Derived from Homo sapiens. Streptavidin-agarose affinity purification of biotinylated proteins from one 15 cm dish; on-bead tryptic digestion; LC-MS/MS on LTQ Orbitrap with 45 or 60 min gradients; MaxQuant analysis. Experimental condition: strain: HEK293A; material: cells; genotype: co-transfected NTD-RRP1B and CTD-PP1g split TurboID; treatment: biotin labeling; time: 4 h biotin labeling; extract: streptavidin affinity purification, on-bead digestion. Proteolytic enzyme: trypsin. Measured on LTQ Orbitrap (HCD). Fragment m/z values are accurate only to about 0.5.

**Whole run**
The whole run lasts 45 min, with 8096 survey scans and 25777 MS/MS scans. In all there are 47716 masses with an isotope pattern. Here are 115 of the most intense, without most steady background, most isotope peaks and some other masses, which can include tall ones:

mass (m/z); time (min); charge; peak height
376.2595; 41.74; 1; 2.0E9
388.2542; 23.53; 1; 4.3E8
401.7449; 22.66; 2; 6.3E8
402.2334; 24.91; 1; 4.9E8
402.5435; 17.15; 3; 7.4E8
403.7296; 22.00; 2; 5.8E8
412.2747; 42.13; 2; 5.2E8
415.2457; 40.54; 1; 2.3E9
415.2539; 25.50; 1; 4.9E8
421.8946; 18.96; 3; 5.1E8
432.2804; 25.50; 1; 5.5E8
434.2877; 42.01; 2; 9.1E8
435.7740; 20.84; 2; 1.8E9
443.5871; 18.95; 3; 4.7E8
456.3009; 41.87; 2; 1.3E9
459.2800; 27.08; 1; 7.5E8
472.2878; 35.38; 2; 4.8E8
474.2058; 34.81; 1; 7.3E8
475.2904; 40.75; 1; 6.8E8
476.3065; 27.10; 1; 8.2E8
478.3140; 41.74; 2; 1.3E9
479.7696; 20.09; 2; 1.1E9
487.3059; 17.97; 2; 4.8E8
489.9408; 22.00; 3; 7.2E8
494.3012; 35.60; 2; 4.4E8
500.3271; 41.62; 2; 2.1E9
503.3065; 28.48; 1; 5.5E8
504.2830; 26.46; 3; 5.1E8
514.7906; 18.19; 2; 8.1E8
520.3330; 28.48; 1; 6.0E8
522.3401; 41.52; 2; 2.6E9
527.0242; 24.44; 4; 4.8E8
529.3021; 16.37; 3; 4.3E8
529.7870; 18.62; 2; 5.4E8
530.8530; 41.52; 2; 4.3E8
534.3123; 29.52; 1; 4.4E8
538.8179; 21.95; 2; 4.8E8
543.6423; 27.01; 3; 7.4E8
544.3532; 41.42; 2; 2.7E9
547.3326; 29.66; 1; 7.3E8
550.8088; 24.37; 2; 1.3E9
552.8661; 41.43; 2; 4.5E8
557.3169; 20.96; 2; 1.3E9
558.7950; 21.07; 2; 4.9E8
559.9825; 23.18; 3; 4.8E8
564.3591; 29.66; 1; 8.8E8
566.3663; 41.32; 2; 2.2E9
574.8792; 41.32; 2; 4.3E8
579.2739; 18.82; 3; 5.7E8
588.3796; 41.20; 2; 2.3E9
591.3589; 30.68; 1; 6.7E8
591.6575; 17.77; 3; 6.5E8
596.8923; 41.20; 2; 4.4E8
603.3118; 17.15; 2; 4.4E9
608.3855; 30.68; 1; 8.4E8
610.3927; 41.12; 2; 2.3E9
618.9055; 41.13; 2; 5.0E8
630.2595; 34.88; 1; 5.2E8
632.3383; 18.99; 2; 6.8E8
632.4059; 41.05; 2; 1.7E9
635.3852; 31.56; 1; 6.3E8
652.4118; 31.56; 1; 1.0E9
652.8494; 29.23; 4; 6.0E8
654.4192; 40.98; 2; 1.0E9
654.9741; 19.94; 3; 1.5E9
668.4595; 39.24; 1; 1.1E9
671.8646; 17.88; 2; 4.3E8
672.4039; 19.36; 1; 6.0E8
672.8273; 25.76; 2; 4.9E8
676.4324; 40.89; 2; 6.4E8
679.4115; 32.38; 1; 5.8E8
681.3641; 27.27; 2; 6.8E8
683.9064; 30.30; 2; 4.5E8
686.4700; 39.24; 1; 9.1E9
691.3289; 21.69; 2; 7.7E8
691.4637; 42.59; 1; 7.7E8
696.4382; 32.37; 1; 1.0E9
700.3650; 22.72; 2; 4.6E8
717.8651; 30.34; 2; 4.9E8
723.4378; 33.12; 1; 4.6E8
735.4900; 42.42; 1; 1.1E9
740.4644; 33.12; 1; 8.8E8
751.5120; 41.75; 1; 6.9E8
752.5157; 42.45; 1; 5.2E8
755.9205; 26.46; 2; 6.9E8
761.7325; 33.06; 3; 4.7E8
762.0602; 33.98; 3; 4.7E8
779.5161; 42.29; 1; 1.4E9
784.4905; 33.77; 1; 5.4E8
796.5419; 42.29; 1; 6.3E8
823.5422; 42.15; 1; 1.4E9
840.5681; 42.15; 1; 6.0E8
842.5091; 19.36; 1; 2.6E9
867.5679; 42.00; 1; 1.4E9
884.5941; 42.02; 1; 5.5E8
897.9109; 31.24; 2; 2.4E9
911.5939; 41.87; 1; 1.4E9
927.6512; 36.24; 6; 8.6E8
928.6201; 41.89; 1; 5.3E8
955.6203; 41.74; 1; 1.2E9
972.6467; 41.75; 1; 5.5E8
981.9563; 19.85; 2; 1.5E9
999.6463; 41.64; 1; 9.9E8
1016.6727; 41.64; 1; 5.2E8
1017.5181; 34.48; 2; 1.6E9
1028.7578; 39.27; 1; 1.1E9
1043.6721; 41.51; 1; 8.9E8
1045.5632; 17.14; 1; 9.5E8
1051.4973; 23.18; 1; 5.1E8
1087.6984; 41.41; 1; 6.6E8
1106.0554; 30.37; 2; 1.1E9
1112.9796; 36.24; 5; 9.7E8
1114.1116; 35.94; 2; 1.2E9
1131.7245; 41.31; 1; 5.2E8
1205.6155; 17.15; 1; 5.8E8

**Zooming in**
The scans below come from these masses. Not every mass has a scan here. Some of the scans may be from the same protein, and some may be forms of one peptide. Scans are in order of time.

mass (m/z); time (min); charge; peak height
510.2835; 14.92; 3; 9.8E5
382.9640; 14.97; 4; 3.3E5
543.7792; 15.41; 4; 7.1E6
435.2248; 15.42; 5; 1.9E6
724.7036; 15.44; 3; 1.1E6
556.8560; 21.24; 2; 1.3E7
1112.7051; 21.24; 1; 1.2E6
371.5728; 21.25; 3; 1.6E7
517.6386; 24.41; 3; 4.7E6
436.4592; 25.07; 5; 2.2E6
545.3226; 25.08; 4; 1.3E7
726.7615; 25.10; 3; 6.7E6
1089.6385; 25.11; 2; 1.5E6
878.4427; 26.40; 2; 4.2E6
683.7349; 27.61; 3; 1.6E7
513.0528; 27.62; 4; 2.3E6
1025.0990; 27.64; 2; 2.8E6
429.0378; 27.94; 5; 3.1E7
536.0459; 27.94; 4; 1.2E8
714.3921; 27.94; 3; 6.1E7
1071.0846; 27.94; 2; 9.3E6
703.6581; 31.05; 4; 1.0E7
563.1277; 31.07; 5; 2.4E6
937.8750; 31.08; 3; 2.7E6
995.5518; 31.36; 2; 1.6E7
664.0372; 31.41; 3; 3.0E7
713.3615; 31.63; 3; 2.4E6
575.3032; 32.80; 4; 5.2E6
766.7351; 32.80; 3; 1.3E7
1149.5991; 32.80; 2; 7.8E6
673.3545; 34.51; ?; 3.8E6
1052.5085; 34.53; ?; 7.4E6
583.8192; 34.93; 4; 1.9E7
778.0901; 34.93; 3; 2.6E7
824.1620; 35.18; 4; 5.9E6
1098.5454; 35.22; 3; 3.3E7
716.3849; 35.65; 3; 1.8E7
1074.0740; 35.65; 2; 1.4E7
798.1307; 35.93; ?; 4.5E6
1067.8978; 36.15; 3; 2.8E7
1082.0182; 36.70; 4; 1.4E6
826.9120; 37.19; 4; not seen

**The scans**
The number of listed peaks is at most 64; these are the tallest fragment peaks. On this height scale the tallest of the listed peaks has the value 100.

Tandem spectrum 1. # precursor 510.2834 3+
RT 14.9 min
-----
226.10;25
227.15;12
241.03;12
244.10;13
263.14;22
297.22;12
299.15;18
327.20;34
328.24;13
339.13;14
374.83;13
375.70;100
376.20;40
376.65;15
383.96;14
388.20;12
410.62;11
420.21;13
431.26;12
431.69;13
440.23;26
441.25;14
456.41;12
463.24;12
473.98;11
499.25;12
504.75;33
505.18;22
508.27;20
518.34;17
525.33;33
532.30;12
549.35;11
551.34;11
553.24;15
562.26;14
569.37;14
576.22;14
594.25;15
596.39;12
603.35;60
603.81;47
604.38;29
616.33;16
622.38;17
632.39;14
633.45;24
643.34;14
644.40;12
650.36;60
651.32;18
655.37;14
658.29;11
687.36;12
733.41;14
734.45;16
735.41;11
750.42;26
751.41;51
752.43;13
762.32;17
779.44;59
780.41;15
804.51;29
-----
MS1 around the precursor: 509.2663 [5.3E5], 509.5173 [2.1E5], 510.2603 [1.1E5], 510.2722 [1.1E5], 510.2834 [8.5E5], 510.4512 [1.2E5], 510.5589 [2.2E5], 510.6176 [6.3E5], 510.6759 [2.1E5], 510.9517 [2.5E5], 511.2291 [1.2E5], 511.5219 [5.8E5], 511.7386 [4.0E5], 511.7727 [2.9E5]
What each peak is: 375.70 -> y7(2+); 650.36 -> b6; 779.44 -> b7; 327.20 -> b3; 525.33 -> y4; 504.75 -> y9(2+); 750.42 -> y7; 440.23 -> y8(2+); 508.27 -> y4-NH3; 651.32 -> b6+i; 553.24 -> y10(2+); 780.41 -> b7+i; 632.39 -> b6-H2O; 596.39 -> y5; 551.34 -> b11(2+); 658.29 -> y12(2+)
Proposed sequence: RGIPPEEPGAPPRR
Estimated probability: 99%
Protein: Protein PRRC2A (PRRC2A, P48634)

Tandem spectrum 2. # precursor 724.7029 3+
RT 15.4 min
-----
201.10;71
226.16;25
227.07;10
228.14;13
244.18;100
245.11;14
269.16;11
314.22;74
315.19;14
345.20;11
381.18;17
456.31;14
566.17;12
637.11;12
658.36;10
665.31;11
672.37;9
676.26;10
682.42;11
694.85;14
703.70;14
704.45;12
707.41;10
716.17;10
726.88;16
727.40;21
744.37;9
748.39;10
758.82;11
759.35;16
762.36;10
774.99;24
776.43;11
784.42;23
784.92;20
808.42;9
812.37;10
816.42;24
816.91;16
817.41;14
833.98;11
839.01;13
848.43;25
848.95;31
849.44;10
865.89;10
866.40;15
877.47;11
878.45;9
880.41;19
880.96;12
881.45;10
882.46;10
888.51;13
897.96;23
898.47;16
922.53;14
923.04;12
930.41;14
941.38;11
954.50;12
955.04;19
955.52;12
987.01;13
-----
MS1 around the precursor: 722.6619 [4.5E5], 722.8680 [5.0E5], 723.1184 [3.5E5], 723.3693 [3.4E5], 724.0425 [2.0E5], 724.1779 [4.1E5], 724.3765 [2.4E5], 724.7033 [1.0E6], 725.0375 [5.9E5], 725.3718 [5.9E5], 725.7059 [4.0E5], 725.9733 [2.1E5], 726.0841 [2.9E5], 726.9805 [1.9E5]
What each peak is: 244.18 -> y2; 314.22 -> b3; 201.10 -> b2; 226.16 -> y2-H2O; 816.42 -> y13(2+); 880.41 -> y14(2+); 381.18 -> y3; 758.82 -> y12(2+); 665.31 -> y5; 941.38 -> y7; 812.37 -> y6
Proposed sequence: SILVKDTQAM[Oxidation]KEM[Oxidation]HFHPK
Estimated probability: 99%
Protein: Pyruvate carboxylase, mitochondrial (PC, P11498)

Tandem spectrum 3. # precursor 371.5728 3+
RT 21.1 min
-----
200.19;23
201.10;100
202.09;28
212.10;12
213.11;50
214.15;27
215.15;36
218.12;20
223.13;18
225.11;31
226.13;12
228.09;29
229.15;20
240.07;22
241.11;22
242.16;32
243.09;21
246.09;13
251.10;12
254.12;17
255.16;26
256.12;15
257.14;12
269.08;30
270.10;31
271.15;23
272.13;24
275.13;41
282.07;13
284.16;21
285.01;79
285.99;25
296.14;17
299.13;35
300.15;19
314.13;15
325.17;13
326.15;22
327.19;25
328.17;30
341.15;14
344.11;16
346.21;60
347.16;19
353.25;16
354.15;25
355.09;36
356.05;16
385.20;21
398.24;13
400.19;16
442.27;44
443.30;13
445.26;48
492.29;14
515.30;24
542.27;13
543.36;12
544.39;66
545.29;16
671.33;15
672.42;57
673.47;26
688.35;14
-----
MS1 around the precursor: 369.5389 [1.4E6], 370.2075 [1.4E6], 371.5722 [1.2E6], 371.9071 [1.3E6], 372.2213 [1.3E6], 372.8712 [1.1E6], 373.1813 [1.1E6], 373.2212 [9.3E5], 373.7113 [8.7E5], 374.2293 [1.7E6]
What each peak is: 285.01 -> b5(2+); 544.39 -> y6; 346.21 -> y4; 672.42 -> y7; 213.11 -> b2; 445.26 -> y5; 275.13 -> y3; 225.11 -> y7(3+); 328.17 -> b3; 673.47 -> y7+i; 218.12 -> y2; 223.13 -> y5(2+); 545.29 -> y6+i
Proposed sequence: VIDIKVVAGAK
Estimated probability: 99%
Protein: Pyruvate carboxylase, mitochondrial (PC, P11498)

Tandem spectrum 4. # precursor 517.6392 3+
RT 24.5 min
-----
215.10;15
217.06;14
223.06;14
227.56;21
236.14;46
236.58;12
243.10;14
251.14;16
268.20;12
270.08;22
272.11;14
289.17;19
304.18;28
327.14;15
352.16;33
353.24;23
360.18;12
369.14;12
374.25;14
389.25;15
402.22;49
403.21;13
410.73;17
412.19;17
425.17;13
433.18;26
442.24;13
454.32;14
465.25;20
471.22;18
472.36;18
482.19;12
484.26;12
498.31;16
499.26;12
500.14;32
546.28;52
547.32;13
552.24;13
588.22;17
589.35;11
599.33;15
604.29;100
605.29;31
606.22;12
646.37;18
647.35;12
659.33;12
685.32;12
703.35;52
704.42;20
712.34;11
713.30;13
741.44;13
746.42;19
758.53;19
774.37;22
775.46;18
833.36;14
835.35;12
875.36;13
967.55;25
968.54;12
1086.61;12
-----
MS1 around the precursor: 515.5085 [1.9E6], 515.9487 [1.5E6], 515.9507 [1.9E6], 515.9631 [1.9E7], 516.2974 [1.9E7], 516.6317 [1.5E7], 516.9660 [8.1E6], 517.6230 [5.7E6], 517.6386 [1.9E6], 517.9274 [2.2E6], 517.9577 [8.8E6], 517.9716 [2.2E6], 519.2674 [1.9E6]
What each peak is: 604.29 -> y5; 703.35 -> y6; 402.22 -> y3; 352.16 -> b3; 605.29 -> y5+i; 774.37 -> y7; 465.25 -> b4; 704.42 -> y6+i; 289.17 -> y2; 646.37 -> b6-H2O; 215.10 -> b2; 389.25 -> b7(2+); 272.11 -> y2-NH3; 403.21 -> y3+i; 685.32 -> y6-H2O; 1086.61 -> y10
Proposed sequence: TLHIKALAVSDLNR
Estimated probability: 99%
Protein: Pyruvate carboxylase, mitochondrial (PC, P11498)

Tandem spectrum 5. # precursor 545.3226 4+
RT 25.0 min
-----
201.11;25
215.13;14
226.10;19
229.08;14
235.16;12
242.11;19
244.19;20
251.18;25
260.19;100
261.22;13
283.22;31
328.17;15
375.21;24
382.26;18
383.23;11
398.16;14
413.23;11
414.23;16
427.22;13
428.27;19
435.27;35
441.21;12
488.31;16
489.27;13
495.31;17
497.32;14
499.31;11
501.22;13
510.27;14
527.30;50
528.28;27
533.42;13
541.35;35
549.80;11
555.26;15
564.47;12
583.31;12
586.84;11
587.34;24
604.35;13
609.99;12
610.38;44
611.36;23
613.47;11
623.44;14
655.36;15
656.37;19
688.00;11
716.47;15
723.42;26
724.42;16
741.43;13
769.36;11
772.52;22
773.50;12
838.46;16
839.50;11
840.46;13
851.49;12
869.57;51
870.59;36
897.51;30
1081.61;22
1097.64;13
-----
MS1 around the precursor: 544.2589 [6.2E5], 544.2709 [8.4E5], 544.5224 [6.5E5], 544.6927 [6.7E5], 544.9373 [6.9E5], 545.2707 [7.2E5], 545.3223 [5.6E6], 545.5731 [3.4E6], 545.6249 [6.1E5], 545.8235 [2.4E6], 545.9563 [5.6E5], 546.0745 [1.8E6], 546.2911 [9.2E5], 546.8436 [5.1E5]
What each peak is: 260.19 -> y2; 869.57 -> y8; 527.30 -> b5; 870.59 -> y8+i; 435.27 -> y8(2+); 541.35 -> b11(2+); 723.42 -> b15-H2O(2+); 375.21 -> y3; 587.34 -> y5; 1081.61 -> b11; 772.52 -> y7; 428.27 -> b4; 488.31 -> y4; 655.36 -> b6 or b13(2+); 328.17 -> b6(2+); 510.27 -> b5-NH3; 1097.64 -> y10; 840.46 -> b8; 851.49 -> y8-H2O; 773.50 -> y7+i; 549.80 -> y10(2+); 499.31 -> a5; 613.47 -> y12(2+)
Proposed sequence: ALKDVKGQIGAPMPGKVIDIK
Estimated probability: 99%
Protein: Pyruvate carboxylase, mitochondrial (PC, P11498)

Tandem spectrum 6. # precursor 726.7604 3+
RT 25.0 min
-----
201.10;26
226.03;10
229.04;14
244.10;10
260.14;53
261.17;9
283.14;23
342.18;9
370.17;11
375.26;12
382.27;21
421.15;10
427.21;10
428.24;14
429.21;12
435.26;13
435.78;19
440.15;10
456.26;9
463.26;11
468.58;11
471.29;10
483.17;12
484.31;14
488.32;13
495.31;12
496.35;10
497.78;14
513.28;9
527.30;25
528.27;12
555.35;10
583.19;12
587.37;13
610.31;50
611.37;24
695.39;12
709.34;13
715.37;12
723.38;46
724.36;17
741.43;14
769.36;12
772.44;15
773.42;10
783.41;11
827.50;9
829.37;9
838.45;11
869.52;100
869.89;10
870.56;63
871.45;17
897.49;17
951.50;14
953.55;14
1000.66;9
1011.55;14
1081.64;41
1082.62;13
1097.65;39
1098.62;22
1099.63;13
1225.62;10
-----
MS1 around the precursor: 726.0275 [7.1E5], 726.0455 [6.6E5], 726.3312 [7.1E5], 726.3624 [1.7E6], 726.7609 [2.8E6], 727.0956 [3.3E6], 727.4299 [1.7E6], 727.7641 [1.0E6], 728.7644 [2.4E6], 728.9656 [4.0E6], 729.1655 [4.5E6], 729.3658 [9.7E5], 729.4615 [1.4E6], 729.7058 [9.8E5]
The same neutral mass as scan 5, at another charge and at about the same time. Recurring here: that scan's y2, y3, y4, y5, y7, y8, y8(2+) and y10.
What each peak is: 869.52 -> y8; 260.14 -> y2; 723.38 -> b15-H2O(2+); 1081.64 -> b11; 1097.65 -> y10; 527.30 -> b5; 1098.62 -> y10+i; 772.44 -> y7; 953.55 -> b9; 428.24 -> b4; 1082.62 -> b11+i; 587.37 -> y5; 435.26 -> y8(2+); 488.32 -> y4; 715.37 -> y6; 375.26 -> y3; 528.27 -> b5+i; 471.29 -> y4-NH3; 1225.62 -> y12; 773.42 -> y7+i; 1000.66 -> y9
Proposed sequence: ALKDVKGQIGAPMPGKVIDIK
Estimated probability: 99%
Protein: Pyruvate carboxylase, mitochondrial (PC, P11498)

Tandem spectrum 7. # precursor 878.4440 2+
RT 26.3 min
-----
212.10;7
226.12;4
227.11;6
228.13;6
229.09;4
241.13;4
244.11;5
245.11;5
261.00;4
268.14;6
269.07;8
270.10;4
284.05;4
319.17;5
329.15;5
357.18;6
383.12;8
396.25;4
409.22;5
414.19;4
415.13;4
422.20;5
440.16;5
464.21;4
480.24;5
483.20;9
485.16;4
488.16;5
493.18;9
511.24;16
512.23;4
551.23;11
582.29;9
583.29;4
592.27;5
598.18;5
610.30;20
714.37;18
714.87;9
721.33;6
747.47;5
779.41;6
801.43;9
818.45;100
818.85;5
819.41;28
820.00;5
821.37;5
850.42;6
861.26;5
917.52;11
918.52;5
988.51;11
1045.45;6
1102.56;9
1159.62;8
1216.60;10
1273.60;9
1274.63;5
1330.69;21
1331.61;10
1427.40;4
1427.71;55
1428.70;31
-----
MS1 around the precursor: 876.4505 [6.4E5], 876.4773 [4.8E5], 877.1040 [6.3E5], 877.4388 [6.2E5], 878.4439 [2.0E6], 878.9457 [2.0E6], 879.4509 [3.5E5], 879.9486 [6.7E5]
What each peak is: 818.45 -> y8; 1427.71 -> y17; 1428.70 -> y17+i; 1330.69 -> y16; 714.37 -> y17(2+); 551.23 -> y5; 988.51 -> y10; 917.52 -> y9; 1331.61 -> y16+i; 1216.60 -> y14; 1273.60 -> y15; 801.43 -> y8-NH3; 483.20 -> b6; 1102.56 -> y12; 1159.62 -> y13; 228.13 -> b3; 1045.45 -> y11; 721.33 -> y7; 329.15 -> b4; 821.37 -> b12-H2O; 409.22 -> b5-NH3; 245.11 -> y2-NH3; 918.52 -> y9+i; 244.11 -> y2-H2O; 464.21 -> y4
Proposed sequence: AVGTPGGGGGGAVPGISAMSR
Estimated probability: 99%
Protein: Protein PRRC2A (PRRC2A, P48634)

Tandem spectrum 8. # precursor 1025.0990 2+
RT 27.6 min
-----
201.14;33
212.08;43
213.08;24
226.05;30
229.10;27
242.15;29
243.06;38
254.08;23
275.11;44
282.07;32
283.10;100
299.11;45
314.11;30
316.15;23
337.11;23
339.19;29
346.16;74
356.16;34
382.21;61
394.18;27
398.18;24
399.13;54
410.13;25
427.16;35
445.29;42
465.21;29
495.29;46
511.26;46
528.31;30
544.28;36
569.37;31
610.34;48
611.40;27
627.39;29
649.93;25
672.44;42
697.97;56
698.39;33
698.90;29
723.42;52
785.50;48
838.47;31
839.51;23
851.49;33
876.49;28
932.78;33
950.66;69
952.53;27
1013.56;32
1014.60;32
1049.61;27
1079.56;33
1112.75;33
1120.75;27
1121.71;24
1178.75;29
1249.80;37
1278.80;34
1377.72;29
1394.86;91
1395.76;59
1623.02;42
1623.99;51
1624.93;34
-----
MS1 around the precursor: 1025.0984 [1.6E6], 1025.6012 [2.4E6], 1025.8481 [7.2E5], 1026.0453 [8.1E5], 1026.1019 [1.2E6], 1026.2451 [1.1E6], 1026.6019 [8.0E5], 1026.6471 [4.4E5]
Compared with scan 3, the neutral mass is about 936.49 Da heavier. The peaks in common include that scan's y3, y4, y5, y6 and y7.
What each peak is: 1394.86 -> y14; 346.16 -> y4; 1395.76 -> y14+i; 697.97 -> y14(2+); 1623.99 -> y16+i; 785.50 -> y8; 299.11 -> b3; 275.11 -> y3; 445.29 -> y5; 672.44 -> y7; 1623.02 -> y16; 544.28 -> y6; 427.16 -> b5; 356.16 -> b4; 932.78 -> y19(2+); 1112.75 -> y11; 1013.56 -> y10; 282.07 -> b3-NH3; 627.39 -> a7; 339.19 -> b4-NH3; 1377.72 -> b14; 876.49 -> y18(2+); 952.53 -> b20(2+); 410.13 -> b5-NH3
Proposed sequence: GQIGAPMPGKVIDIKVVAGAK
Estimated probability: 99%
Protein: Pyruvate carboxylase, mitochondrial (PC, P11498)

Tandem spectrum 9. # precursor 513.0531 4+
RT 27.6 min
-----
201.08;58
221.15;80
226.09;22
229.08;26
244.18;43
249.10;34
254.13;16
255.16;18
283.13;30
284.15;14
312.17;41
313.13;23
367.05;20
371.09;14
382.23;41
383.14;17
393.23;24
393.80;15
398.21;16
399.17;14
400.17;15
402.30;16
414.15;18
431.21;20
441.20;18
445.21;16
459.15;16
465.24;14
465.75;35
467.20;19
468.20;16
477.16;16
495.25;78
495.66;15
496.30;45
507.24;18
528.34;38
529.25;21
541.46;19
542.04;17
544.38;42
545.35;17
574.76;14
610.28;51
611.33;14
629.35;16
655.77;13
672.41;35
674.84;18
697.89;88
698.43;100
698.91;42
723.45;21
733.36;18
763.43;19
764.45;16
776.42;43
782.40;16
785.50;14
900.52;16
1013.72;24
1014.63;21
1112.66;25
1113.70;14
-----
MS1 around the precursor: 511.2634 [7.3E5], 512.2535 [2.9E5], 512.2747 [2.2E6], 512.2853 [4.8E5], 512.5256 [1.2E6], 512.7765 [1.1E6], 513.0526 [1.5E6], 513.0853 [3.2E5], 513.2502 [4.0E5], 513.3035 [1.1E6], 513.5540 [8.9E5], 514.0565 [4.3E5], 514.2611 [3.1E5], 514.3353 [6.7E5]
Same neutral mass as scan 8, at another charge and at about the same time. Recurring here: that scan's y5, y6, y7, y8, y10, y11 and y14(2+).
What each peak is: 698.43 -> y14(2+); 544.38 -> y6; 465.75 -> y14(3+); 672.41 -> y7; 1112.66 -> y11; 1013.72 -> y10; 393.23 -> y8(2+); 763.43 -> y15(2+); 507.24 -> y10(2+) or b6-NH3; 545.35 -> y6+i; 445.21 -> y5; 900.52 -> y9; 1113.70 -> y11+i; 785.50 -> y8
Proposed sequence: GQIGAPMPGKVIDIKVVAGAK
Estimated probability: 99%
Protein: Pyruvate carboxylase, mitochondrial (PC, P11498)

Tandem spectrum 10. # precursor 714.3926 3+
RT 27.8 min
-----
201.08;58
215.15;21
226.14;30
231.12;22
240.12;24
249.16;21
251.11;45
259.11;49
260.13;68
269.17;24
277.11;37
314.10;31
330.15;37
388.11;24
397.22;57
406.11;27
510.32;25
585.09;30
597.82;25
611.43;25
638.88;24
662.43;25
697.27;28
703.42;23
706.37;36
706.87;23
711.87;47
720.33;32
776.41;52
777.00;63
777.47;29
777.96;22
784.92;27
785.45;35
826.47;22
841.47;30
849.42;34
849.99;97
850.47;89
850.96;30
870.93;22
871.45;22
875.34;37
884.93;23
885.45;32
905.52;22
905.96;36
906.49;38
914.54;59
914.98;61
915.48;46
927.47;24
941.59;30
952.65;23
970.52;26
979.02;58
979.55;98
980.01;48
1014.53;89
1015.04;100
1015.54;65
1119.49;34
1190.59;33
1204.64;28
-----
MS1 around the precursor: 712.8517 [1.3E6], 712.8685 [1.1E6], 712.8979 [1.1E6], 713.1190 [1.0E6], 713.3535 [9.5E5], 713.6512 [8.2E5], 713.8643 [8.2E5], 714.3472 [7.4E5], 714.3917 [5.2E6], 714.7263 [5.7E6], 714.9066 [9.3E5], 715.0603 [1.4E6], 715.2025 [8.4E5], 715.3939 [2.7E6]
What each peak is: 1015.04 -> y17(2+); 849.99 -> y14(2+); 260.13 -> y2; 914.98 -> y15(2+); 979.02 -> y16(2+); 397.22 -> y3; 776.41 -> y13(2+); 711.87 -> y12(2+); 314.10 -> b3; 941.59 -> b16(2+); 662.43 -> y11(2+); 611.43 -> y5; 510.32 -> y4; 597.82 -> y10(2+); 952.65 -> y8; 905.52 -> y15-H2O(2+)
Proposed sequence: IAEEFEVELERGKTLHIK
Estimated probability: 99%
Protein: Pyruvate carboxylase, mitochondrial (PC, P11498)

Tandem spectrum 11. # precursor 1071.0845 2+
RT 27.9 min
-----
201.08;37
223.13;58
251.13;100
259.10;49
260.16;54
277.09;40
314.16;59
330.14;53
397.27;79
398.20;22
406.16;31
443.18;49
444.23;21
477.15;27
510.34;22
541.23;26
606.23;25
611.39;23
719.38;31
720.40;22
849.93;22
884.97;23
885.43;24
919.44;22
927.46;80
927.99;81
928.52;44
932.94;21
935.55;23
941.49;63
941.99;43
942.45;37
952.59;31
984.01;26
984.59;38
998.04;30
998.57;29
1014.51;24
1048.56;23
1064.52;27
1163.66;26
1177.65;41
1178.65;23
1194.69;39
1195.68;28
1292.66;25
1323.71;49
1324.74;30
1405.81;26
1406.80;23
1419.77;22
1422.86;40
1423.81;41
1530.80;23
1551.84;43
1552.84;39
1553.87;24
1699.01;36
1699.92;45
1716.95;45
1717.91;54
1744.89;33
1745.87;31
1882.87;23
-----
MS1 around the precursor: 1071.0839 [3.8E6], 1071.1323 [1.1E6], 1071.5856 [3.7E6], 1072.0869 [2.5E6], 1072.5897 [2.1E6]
The same neutral mass as scan 10, at another charge and at about the same time. Recurring here: scan 10's b3, b16(2+), y2, y3, y4, y5, y8 and y14(2+).
What each peak is: 397.27 -> y3; 941.49 -> b16(2+); 314.16 -> b3; 260.16 -> y2; 1323.71 -> y11; 443.18 -> b4; 1699.92 -> y14+i; 1551.84 -> y13; 1423.81 -> y12+i; 1422.86 -> y12; 1552.84 -> y13+i; 1194.69 -> y10; 1699.01 -> y14; 1744.89 -> b15; 952.59 -> y8; 1745.87 -> b15+i; 719.38 -> b6; 998.04 -> b17(2+); 1324.74 -> y11+i; 1195.68 -> y10+i; 1064.52 -> y9-NH3; 541.23 -> y9(2+); 1405.81 -> y12-NH3; 1014.51 -> y17(2+); 611.39 -> y5; 1530.80 -> b13; 935.55 -> y8-NH3; 1406.80 -> y12-NH3+i; 919.44 -> a8; 398.20 -> y3+i; 849.93 -> y14(2+); 510.34 -> y4
Proposed sequence: IAEEFEVELERGKTLHIK
Estimated probability: 99%
Protein: Pyruvate carboxylase, mitochondrial (PC, P11498)

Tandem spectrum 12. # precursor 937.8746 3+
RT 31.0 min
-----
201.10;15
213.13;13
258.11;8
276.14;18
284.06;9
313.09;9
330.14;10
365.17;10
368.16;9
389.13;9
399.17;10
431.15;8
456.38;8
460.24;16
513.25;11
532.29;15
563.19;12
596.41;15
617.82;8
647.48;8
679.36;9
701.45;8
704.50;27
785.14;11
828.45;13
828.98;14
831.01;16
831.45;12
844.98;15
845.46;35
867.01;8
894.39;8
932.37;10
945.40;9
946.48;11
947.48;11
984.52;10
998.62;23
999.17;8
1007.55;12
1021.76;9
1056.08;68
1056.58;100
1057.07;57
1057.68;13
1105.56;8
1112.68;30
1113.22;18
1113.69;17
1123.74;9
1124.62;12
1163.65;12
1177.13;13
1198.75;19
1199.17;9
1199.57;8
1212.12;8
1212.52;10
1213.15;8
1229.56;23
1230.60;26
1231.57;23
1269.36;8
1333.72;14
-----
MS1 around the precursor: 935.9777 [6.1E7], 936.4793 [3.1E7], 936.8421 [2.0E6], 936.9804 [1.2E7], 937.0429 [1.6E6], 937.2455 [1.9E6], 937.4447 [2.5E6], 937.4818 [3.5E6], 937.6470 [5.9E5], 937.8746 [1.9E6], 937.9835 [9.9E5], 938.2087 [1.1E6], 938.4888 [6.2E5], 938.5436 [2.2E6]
What each peak is: 1056.58 -> b20(2+); 845.46 -> b16(2+); 1112.68 -> b21(2+); 998.62 -> b19(2+); 276.14 -> y2; 460.24 -> y4; 1333.72 -> b25(2+); 213.13 -> b2; 1177.13 -> b22(2+); 946.48 -> y18(2+); 1212.52 -> b23(2+); 1123.74 -> y10; 389.13 -> y3; 258.11 -> y2-H2O; 1105.56 -> y10-H2O; 701.45 -> y6; 456.38 -> b4; 867.01 -> y24(3+)
Proposed sequence: VLKDLPRVEGRPGASLPPLDLQALEK
Estimated probability: 90%
Protein: Pyruvate carboxylase, mitochondrial (PC, P11498)

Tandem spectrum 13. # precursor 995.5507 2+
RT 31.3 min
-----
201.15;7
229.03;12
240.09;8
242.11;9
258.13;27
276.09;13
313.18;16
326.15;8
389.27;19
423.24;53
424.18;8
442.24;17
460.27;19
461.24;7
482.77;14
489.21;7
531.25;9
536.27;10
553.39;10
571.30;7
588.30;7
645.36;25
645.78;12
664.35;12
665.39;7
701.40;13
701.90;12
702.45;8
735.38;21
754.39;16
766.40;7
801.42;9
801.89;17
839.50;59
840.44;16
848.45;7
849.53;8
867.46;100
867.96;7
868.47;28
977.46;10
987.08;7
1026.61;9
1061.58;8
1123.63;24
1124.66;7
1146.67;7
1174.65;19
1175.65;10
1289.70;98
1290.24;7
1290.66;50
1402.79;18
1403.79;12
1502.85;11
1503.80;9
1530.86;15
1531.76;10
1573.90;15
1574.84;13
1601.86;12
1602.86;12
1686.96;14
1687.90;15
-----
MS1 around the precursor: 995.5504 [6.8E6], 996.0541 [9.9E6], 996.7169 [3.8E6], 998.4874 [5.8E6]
Relative to scan 12, the neutral mass is about 821.52 Da lighter. Shared peaks include that scan's y2, y3, y4, y6 and y10. Shifted by that mass, divided by the ion's charge: that scan's b20(2+) to 645.36 (b13(2+) here), b21(2+) to 701.90 (b14(2+) here), b23(2+) to 801.42 (b16(2+) here).
What each peak is: 867.46 -> b9; 1289.70 -> b13; 839.50 -> a9; 258.13 -> a3 or y2-H2O; 645.36 -> b13(2+); 1123.63 -> y10; 460.27 -> y4; 389.27 -> y3; 1174.65 -> b12; 1402.79 -> b14; 442.24 -> b4; 754.39 -> b8; 1573.90 -> a16; 1530.86 -> b15; 1686.96 -> y16-H2O or a17; 482.77 -> b10(2+); 701.40 -> y6; 276.09 -> y2; 701.90 -> b14(2+); 1601.86 -> b16; 1403.79 -> b14+i; 1602.86 -> b16+i; 229.03 -> b2; 1502.85 -> a15; 553.39 -> y10-H2O(2+); 1175.65 -> b12+i; 1531.76 -> b15+i; 801.42 -> b16(2+); 531.25 -> b11(2+); 1026.61 -> y9; 1061.58 -> b11; 849.53 -> b9-H2O; 461.24 -> y4+i; 201.15 -> a2; 571.30 -> y5-NH3; 1146.67 -> a12; 1124.66 -> y10+i; 588.30 -> y5
Proposed sequence: VEGRPGASLPPLDLQALEK
Estimated probability: 99%
Protein: Pyruvate carboxylase, mitochondrial (PC, P11498)

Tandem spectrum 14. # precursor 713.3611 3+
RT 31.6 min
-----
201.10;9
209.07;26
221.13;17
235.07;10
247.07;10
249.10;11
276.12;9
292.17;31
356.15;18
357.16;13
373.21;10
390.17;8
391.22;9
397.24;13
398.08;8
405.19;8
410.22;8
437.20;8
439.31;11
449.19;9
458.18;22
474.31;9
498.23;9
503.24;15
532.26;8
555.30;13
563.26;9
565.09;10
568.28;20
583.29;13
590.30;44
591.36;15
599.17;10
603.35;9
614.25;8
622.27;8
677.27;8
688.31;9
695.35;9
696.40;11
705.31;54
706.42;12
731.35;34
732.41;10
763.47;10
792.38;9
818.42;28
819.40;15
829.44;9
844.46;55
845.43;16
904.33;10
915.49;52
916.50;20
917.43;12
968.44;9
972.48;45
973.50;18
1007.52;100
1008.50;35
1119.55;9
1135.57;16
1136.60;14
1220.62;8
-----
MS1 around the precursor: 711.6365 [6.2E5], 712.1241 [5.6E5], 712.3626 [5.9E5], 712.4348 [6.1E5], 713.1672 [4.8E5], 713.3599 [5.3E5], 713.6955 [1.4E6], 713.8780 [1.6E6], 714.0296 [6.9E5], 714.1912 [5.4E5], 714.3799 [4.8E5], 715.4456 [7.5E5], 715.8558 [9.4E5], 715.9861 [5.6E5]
What each peak is: 705.31 -> y6; 915.49 -> y8; 972.48 -> y9; 590.30 -> y5; 818.42 -> y7; 209.07 -> b2; 458.18 -> y8(2+); 916.50 -> y8+i; 973.50 -> y9+i; 356.15 -> b3; 591.36 -> y5+i; 819.40 -> y7+i; 503.24 -> y4; 706.42 -> y6+i; 599.17 -> b5; 1119.55 -> y10; 603.35 -> b11-H2O(2+); 276.12 -> y2; 829.44 -> b7-H2O; 390.17 -> y3; 1220.62 -> y11
Proposed sequence: AHFKDFTATFGPLDSLNTR
Estimated probability: 99%
Protein: Pyruvate carboxylase, mitochondrial (PC, P11498)

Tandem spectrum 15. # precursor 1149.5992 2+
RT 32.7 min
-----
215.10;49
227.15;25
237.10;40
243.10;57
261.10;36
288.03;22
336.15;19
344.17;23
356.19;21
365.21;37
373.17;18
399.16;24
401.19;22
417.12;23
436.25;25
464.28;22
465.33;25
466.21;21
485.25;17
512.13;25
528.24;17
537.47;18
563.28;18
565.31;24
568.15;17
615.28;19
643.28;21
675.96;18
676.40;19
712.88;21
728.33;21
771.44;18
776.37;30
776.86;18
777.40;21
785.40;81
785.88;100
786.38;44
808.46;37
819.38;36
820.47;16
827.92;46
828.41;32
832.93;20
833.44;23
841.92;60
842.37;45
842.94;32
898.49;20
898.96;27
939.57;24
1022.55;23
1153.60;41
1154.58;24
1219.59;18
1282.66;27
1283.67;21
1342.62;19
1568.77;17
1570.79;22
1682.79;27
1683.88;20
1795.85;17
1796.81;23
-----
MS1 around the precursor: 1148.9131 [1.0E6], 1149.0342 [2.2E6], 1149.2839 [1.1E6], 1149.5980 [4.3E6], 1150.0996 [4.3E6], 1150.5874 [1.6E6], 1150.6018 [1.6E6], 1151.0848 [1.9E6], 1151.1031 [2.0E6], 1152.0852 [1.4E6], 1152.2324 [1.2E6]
What each peak is: 785.88 -> b14(2+); 841.92 -> b15(2+); 1153.60 -> b10; 808.46 -> b7; 365.21 -> b3; 261.10 -> y2; 1282.66 -> b11; 1682.79 -> b15; 436.25 -> a4; 565.31 -> b5; 1154.58 -> b10+i; 939.57 -> b8; 1022.55 -> b9-H2O; 1796.81 -> b16+i; 464.28 -> b4; 1283.67 -> b11+i; 1683.88 -> b15+i; 898.49 -> b16(2+); 676.40 -> b6-NH3; 373.17 -> y3-NH3; 485.25 -> y4-H2O; 1795.85 -> b16
Proposed sequence: KVHVTKDMTLEGDDLILEIE
Estimated probability: 99%
Protein: Pyruvate carboxylase, mitochondrial (PC, P11498)

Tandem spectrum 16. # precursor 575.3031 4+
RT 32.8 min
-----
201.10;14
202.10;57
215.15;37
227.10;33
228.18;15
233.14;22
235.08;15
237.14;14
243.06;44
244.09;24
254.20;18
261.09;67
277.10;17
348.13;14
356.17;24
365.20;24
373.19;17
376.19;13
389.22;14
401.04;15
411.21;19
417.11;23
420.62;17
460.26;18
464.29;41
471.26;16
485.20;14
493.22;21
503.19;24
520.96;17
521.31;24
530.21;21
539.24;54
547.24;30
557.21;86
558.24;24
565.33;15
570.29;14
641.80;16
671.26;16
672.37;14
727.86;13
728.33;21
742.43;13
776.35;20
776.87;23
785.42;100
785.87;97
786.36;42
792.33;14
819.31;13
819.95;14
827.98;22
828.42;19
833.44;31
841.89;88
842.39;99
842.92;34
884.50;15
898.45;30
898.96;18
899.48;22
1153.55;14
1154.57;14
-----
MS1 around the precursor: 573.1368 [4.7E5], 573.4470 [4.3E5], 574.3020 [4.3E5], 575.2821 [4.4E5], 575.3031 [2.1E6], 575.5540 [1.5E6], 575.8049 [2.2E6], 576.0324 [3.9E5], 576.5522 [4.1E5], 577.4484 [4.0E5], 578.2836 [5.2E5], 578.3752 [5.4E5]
Same neutral mass as scan 15, in a different charge state and at about the same time. Shared peaks include that scan's b3, b4, b5, b10, b14(2+), b15(2+), b16(2+) and y2.
What each peak is: 785.42 -> b14(2+); 842.39 -> b15(2+); 261.09 -> y2; 464.29 -> b4; 547.24 -> b5-H2O; 898.45 -> b16(2+); 365.20 -> b3; 503.19 -> y4; 728.33 -> b13(2+); 776.35 -> b14-H2O(2+); 520.96 -> b9(2+); 641.80 -> b11(2+); 565.33 -> b5; 1153.55 -> b10; 348.13 -> b3-NH3; 485.20 -> y4-H2O
Proposed sequence: KVHVTKDMTLEGDDLILEIE
Estimated probability: 99%
Protein: Pyruvate carboxylase, mitochondrial (PC, P11498)

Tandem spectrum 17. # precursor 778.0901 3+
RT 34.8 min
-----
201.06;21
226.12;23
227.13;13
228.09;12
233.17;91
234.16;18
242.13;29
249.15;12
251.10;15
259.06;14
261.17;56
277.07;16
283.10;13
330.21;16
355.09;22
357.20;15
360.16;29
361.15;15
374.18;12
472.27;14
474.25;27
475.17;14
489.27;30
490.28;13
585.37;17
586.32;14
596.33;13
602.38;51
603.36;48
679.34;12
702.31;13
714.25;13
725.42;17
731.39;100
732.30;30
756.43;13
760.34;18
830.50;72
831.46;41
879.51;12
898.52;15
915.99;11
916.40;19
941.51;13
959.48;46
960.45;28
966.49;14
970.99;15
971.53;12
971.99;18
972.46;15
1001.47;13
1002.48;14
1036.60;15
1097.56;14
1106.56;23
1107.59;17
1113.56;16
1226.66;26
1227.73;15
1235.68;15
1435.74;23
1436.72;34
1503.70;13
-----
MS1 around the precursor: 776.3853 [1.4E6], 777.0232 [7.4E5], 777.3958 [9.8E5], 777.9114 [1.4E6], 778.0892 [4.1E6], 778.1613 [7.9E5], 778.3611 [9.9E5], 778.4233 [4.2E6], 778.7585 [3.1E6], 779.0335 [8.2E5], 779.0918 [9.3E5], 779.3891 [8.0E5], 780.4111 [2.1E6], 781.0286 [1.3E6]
What each peak is: 731.39 -> y6; 233.17 -> a2; 830.50 -> y7; 261.17 -> b2; 602.38 -> y5; 959.48 -> y8; 831.46 -> y7+i; 732.30 -> y6+i; 489.27 -> y4; 360.16 -> y3; 960.45 -> y8+i; 1226.66 -> b11; 1435.74 -> y12; 1106.56 -> y9; 916.40 -> y16(2+); 1107.59 -> y9+i; 585.37 -> y5-NH3; 970.99 -> y17-H2O(2+); 1235.68 -> y10; 1227.73 -> b11+i; 1036.60 -> y18(2+); 1097.56 -> b10; 472.27 -> y4-NH3; 490.28 -> y4+i; 756.43 -> a7; 941.51 -> y8-H2O; 879.51 -> b8-H2O; 374.18 -> b3
Proposed sequence: LFLQGPKIAEEFEVELERGK
Estimated probability: 99%
Protein: Pyruvate carboxylase, mitochondrial (PC, P11498)

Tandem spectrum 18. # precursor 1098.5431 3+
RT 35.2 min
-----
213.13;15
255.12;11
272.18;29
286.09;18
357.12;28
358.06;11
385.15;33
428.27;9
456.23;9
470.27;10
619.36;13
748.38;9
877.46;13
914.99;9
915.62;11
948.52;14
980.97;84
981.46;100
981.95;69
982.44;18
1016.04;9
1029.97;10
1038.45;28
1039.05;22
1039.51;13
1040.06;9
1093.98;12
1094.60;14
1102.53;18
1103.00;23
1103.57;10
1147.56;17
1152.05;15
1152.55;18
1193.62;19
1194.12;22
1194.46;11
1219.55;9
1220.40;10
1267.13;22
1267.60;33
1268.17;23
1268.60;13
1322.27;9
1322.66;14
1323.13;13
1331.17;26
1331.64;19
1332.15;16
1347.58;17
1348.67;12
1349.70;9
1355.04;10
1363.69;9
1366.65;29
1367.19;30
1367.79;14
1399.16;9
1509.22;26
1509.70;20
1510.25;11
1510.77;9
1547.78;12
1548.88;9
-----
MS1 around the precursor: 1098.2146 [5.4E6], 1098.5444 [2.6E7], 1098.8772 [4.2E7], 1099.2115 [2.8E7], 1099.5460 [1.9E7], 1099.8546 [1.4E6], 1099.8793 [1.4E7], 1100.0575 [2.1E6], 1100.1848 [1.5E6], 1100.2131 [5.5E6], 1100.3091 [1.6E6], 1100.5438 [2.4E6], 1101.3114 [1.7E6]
What each peak is: 981.46 -> y18(2+); 385.15 -> b4; 272.18 -> y2; 1038.45 -> y19(2+); 1103.00 -> y20(2+); 1152.55 -> y21(2+); 1147.56 -> y10; 1347.58 -> y12; 213.13 -> b2; 948.52 -> y8; 619.36 -> y5; 877.46 -> y7; 1348.67 -> y12+i; 1547.78 -> y14; 255.12 -> y2-NH3; 470.27 -> a5; 748.38 -> y6; 1548.88 -> y14+i; 1399.16 -> y25(2+)
Proposed sequence: IVGDLAQFM[Oxidation]VQN[Deamidated]GLSRAEAEAQAEELSFPR
Estimated probability: 90%
Protein: Pyruvate carboxylase, mitochondrial (PC, P11498)

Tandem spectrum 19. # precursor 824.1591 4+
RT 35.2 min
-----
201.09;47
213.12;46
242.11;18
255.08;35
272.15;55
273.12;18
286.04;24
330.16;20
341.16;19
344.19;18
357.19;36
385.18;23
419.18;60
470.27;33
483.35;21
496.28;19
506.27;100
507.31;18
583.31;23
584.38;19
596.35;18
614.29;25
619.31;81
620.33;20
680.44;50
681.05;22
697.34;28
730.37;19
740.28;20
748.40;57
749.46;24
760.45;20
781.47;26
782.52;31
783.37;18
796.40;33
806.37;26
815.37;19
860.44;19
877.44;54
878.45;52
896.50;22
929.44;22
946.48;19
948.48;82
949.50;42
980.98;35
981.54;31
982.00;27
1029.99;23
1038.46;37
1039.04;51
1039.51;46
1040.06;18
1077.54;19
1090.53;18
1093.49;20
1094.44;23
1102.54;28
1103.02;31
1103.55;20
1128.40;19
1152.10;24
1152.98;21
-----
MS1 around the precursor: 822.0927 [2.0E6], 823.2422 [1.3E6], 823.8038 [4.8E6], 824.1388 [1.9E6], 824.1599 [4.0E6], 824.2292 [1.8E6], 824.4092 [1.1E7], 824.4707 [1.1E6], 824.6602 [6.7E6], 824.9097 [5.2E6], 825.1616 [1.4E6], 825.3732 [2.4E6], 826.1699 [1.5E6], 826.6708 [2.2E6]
Same neutral mass as scan 18, at another charge and at about the same time. Shared peaks include scan 18's y5, y6, y7, y8, y18(2+), y19(2+), y20(2+) and y21(2+).
What each peak is: 506.27 -> y4; 948.48 -> y8; 619.31 -> y5; 419.18 -> y3; 748.40 -> y6; 272.15 -> y2; 877.44 -> y7; 213.12 -> b2; 949.50 -> y8+i; 1038.46 -> y19(2+); 980.98 -> y18(2+); 1103.02 -> y20(2+); 697.34 -> b7; 1152.10 -> y21(2+); 749.46 -> y6+i; 385.18 -> b4; 1093.49 -> y20-H2O(2+); 620.33 -> y5+i; 730.37 -> y6-H2O; 1090.53 -> b10; 242.11 -> a3; 507.31 -> y4+i
Proposed sequence: IVGDLAQFM[Oxidation]VQN[Deamidated]GLSRAEAEAQAEELSFPR
Estimated probability: 65%
Not ruled out: IVGDLAQFM[Oxidation]VQNGLSRAEAEAQ[Deamidated]AEELSFPR [20%]
Protein: Pyruvate carboxylase, mitochondrial (PC, P11498)

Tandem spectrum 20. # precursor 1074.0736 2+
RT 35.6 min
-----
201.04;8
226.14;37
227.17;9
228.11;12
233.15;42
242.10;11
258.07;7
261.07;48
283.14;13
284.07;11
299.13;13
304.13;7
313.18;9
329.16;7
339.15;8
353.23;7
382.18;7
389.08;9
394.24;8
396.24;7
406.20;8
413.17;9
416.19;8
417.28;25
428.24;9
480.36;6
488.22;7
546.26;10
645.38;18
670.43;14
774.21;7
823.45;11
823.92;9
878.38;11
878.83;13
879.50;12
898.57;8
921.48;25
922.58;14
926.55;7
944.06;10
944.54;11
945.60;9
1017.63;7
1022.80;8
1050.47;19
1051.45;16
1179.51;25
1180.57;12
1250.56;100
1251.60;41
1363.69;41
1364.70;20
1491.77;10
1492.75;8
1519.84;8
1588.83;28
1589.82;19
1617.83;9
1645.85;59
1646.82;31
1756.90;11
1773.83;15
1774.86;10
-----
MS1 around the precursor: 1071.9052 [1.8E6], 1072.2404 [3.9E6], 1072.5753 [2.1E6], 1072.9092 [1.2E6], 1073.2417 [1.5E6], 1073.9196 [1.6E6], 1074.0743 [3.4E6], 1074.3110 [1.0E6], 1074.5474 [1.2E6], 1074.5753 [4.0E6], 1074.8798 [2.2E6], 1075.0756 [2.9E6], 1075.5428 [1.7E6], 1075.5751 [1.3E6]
Relative to scan 17, this peptide measures about 185.12 Da lighter. Shared peaks include that scan's b2. Shifted by that mass: scan 17's y4 to 304.13 (y2 here), y5 to 417.28 (y3 here), y6 to 546.26 (y4 here), y7 to 645.38 (y5 here), y8 to 774.21 (y6 here).
What each peak is: 1250.56 -> y10; 1645.85 -> y14; 261.07 -> b2; 233.15 -> a2; 1251.60 -> y10+i; 1363.69 -> y11; 1646.82 -> y14+i; 1588.83 -> y13; 417.28 -> y3; 1179.51 -> y9; 921.48 -> y7; 1364.70 -> y11+i; 1589.82 -> y13+i; 1050.47 -> y8; 645.38 -> y5; 1773.83 -> y15; 922.58 -> y7+i; 879.50 -> b8-H2O; 1180.57 -> y9+i; 1756.90 -> y15-NH3; 823.45 -> y14(2+); 1491.77 -> y12; 546.26 -> y4; 1774.86 -> y15+i; 944.06 -> y16(2+); 1492.75 -> y12+i; 1017.63 -> y17(2+); 774.21 -> y6; 304.13 -> y2
Proposed sequence: LFLQGPKIAEEFEVELER
Estimated probability: 99%
Protein: Pyruvate carboxylase, mitochondrial (PC, P11498)

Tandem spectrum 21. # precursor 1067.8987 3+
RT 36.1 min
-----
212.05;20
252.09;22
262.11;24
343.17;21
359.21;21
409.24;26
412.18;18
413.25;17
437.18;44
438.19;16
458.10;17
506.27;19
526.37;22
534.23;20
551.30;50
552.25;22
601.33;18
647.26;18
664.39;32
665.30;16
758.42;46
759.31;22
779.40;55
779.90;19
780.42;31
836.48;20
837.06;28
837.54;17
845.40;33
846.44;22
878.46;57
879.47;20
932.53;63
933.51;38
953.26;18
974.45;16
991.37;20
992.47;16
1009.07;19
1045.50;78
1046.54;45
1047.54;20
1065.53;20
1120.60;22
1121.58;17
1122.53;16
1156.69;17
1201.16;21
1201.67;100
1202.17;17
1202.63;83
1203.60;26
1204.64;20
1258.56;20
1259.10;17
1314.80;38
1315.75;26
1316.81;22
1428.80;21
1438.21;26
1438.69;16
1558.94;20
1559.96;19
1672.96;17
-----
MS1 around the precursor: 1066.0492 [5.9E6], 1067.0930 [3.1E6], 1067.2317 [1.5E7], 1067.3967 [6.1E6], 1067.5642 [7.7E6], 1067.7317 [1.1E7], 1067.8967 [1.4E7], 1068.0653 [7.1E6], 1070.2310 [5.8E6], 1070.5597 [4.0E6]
What each peak is: 1201.67 -> b12-NH3; 1045.50 -> y11; 878.46 -> y21(2+); 551.30 -> y5; 758.42 -> b15(2+); 1046.54 -> y11+i; 664.39 -> y6; 262.11 -> y2; 552.25 -> y5+i; 991.37 -> y23(2+); 534.23 -> y5-NH3; 1009.07 -> b34(3+); 647.26 -> y6-NH3; 412.18 -> b4-H2O; 665.30 -> y6+i
Proposed sequence: GDKEAPPPVLLTPKAVGTPGGGGGGAVPGISAMSR isolated at M+3
Estimated probability: 35%
Protein: Protein PRRC2A (PRRC2A, P48634), if the peptide is right

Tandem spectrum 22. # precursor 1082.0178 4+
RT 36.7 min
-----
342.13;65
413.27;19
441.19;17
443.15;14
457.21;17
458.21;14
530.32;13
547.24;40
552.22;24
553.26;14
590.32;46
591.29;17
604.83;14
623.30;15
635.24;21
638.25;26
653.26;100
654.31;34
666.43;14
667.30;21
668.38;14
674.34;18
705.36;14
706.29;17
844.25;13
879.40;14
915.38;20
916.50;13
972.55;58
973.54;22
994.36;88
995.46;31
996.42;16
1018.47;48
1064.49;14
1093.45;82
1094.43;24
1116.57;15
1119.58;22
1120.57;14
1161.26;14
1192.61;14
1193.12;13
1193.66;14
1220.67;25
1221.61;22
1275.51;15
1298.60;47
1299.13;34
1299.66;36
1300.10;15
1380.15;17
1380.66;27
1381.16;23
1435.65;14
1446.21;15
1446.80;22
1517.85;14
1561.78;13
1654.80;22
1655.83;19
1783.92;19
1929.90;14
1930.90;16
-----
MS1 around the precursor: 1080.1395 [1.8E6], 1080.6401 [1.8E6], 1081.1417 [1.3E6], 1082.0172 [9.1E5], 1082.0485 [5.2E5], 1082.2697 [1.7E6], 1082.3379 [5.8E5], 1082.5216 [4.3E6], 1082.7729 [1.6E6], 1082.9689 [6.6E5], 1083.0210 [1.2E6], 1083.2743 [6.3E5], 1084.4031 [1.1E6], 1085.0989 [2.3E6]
Compared with scan 14, this peptide measures about 2186.98 Da heavier. Recurring here: that scan's y5, y6, y8, y9, y10 and y11.
What each peak is: 653.26 -> b6; 994.36 -> b9; 1093.45 -> b10; 972.55 -> y9; 1298.60 -> y23(2+); 590.32 -> y5; 547.24 -> b10(2+); 654.31 -> b6+i; 995.46 -> b9+i; 1380.66 -> y24(2+); 1220.67 -> y11; 552.22 -> b5; 1654.80 -> y15; 1119.58 -> y10; 973.54 -> y9+i; 1221.61 -> y11+i; 635.24 -> b6-H2O; 915.38 -> y8; 1655.83 -> y15+i; 591.29 -> y5+i; 1930.90 -> y17+i; 1517.85 -> b27(2+); 1120.57 -> y10+i; 1192.61 -> y21(2+) or y32(3+); 879.40 -> b8; 1929.90 -> y17; 1435.65 -> b14; 705.36 -> y6; 916.50 -> y8+i
Proposed sequence: HGEEVTPEDVLSAAMYPDVFAHFKDFTATFGPLDSLNTR
Estimated probability: 99%
Protein: Pyruvate carboxylase, mitochondrial (PC, P11498)

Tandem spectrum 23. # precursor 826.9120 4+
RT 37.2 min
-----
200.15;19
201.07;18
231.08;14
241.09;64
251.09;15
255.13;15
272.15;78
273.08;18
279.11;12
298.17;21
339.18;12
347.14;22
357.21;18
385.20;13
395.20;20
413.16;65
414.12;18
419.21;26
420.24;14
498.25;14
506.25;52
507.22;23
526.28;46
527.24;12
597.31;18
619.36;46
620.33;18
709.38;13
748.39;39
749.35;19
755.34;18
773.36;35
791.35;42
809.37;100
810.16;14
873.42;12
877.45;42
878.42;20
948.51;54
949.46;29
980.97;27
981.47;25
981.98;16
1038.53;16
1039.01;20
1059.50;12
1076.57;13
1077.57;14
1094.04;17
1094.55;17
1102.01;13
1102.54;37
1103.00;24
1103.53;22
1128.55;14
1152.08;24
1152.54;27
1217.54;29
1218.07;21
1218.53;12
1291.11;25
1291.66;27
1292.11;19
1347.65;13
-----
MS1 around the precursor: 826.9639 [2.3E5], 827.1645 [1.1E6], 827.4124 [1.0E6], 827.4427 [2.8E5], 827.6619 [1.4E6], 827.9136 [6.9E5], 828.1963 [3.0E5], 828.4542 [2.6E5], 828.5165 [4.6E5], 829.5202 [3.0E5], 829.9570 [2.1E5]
Compared with scan 18, the neutral mass is about 11.01 Da heavier. Recurring here: that scan's y2, y5, y6, y7, y8, y12 and y18(2+).
What each peak is: 272.15 -> y2; 413.16 -> b4; 241.09 -> b2; 948.51 -> y8; 506.25 -> y4; 526.28 -> b5; 619.36 -> y5; 877.45 -> y7; 748.39 -> y6; 1102.54 -> b10; 949.46 -> y8+i; 1217.54 -> y22(2+); 980.97 -> y18(2+); 419.21 -> y3; 1291.11 -> y23(2+); 507.22 -> y4+i; 298.17 -> b3; 878.42 -> y7+i; 395.20 -> b4-H2O; 749.35 -> y6+i; 620.33 -> y5+i; 414.12 -> b4+i; 597.31 -> b6; 255.13 -> y2-NH3; 498.25 -> a5; 1076.57 -> y9; 1102.01 -> y20(2+); 385.20 -> a4; 1347.65 -> y12; 1059.50 -> y9-NH3; 527.24 -> b5+i
Proposed sequence: [Formyl]-IVGDLAQFMVQNGLSRAEAEAQAEELSFPR
Estimated probability: 90%
Protein: Pyruvate carboxylase, mitochondrial (PC, P11498)

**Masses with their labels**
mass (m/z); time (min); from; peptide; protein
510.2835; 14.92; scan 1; RGIPPEEPGAPPRR; PRRC2A
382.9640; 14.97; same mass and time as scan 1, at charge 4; RGIPPEEPGAPPRR; PRRC2A
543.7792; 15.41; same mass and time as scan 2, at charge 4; SILVKDTQAM[Oxidation]KEM[Oxidation]HFHPK; PC
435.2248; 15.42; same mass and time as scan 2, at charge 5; SILVKDTQAM[Oxidation]KEM[Oxidation]HFHPK; PC
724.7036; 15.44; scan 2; SILVKDTQAM[Oxidation]KEM[Oxidation]HFHPK; PC
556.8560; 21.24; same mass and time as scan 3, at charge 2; VIDIKVVAGAK; PC
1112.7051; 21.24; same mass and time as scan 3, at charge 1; VIDIKVVAGAK; PC
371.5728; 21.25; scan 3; VIDIKVVAGAK; PC
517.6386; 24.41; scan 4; TLHIKALAVSDLNR; PC
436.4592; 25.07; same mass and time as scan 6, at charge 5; ALKDVKGQIGAPMPGKVIDIK; PC
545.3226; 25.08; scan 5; ALKDVKGQIGAPMPGKVIDIK; PC
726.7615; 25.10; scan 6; ALKDVKGQIGAPMPGKVIDIK; PC
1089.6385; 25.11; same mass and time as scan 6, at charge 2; ALKDVKGQIGAPMPGKVIDIK; PC
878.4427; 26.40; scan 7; AVGTPGGGGGGAVPGISAMSR; PRRC2A
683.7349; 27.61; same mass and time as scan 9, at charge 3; GQIGAPMPGKVIDIKVVAGAK; PC
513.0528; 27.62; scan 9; GQIGAPMPGKVIDIKVVAGAK; PC
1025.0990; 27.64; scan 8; GQIGAPMPGKVIDIKVVAGAK; PC
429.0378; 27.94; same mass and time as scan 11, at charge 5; IAEEFEVELERGKTLHIK; PC
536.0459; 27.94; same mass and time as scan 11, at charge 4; IAEEFEVELERGKTLHIK; PC
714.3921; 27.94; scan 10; IAEEFEVELERGKTLHIK; PC
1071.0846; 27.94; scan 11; IAEEFEVELERGKTLHIK; PC
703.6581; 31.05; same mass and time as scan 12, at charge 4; VLKDLPRVEGRPGASLPPLDLQALEK; PC
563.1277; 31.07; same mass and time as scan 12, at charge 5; VLKDLPRVEGRPGASLPPLDLQALEK; PC
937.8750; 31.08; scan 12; VLKDLPRVEGRPGASLPPLDLQALEK; PC
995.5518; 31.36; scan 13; VEGRPGASLPPLDLQALEK; PC
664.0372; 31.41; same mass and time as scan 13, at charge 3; VEGRPGASLPPLDLQALEK; PC
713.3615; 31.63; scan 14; AHFKDFTATFGPLDSLNTR; PC
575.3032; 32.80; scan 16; KVHVTKDMTLEGDDLILEIE; PC
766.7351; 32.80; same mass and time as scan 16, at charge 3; KVHVTKDMTLEGDDLILEIE; PC
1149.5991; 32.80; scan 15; KVHVTKDMTLEGDDLILEIE; PC
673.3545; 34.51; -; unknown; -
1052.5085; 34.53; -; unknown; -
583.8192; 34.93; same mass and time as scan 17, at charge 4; LFLQGPKIAEEFEVELERGK; PC
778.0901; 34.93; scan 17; LFLQGPKIAEEFEVELERGK; PC
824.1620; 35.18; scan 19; IVGDLAQFM[Oxidation]VQN[Deamidated]GLSRAEAEAQAEELSFPR (site uncertain); PC
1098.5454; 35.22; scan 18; IVGDLAQFM[Oxidation]VQN[Deamidated]GLSRAEAEAQAEELSFPR; PC
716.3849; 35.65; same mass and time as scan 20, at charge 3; LFLQGPKIAEEFEVELER; PC
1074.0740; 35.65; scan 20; LFLQGPKIAEEFEVELER; PC
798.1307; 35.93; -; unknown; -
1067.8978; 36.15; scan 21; GDKEAPPPVLLTPKAVGTPGGGGGGAVPGISAMSR isolated at M+3 (only a guess); PRRC2A, if the peptide is right
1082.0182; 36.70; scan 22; HGEEVTPEDVLSAAMYPDVFAHFKDFTATFGPLDSLNTR; PC
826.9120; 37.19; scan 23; [Formyl]-IVGDLAQFMVQNGLSRAEAEAQAEELSFPR; PC

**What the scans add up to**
- Scans 1 and 7: 2 peptides of Protein PRRC2A (PRRC2A, P48634). These scans cover residues 935-948 and 1350-1370 of its 2157 residues. Scan 21 may belong here too.
- Scans 2, 3, 4, 5, 6, 8, 9, 10, 11, 12, 13, 14, 15, 16, 17, 18, 19, 20, 22 and 23: 14 peptides of Pyruvate carboxylase, mitochondrial (PC, P11498). These scans cover residues 913-942, 967-992, 998-1070, 1086-1130 and 1159-1178 of its 1178 residues.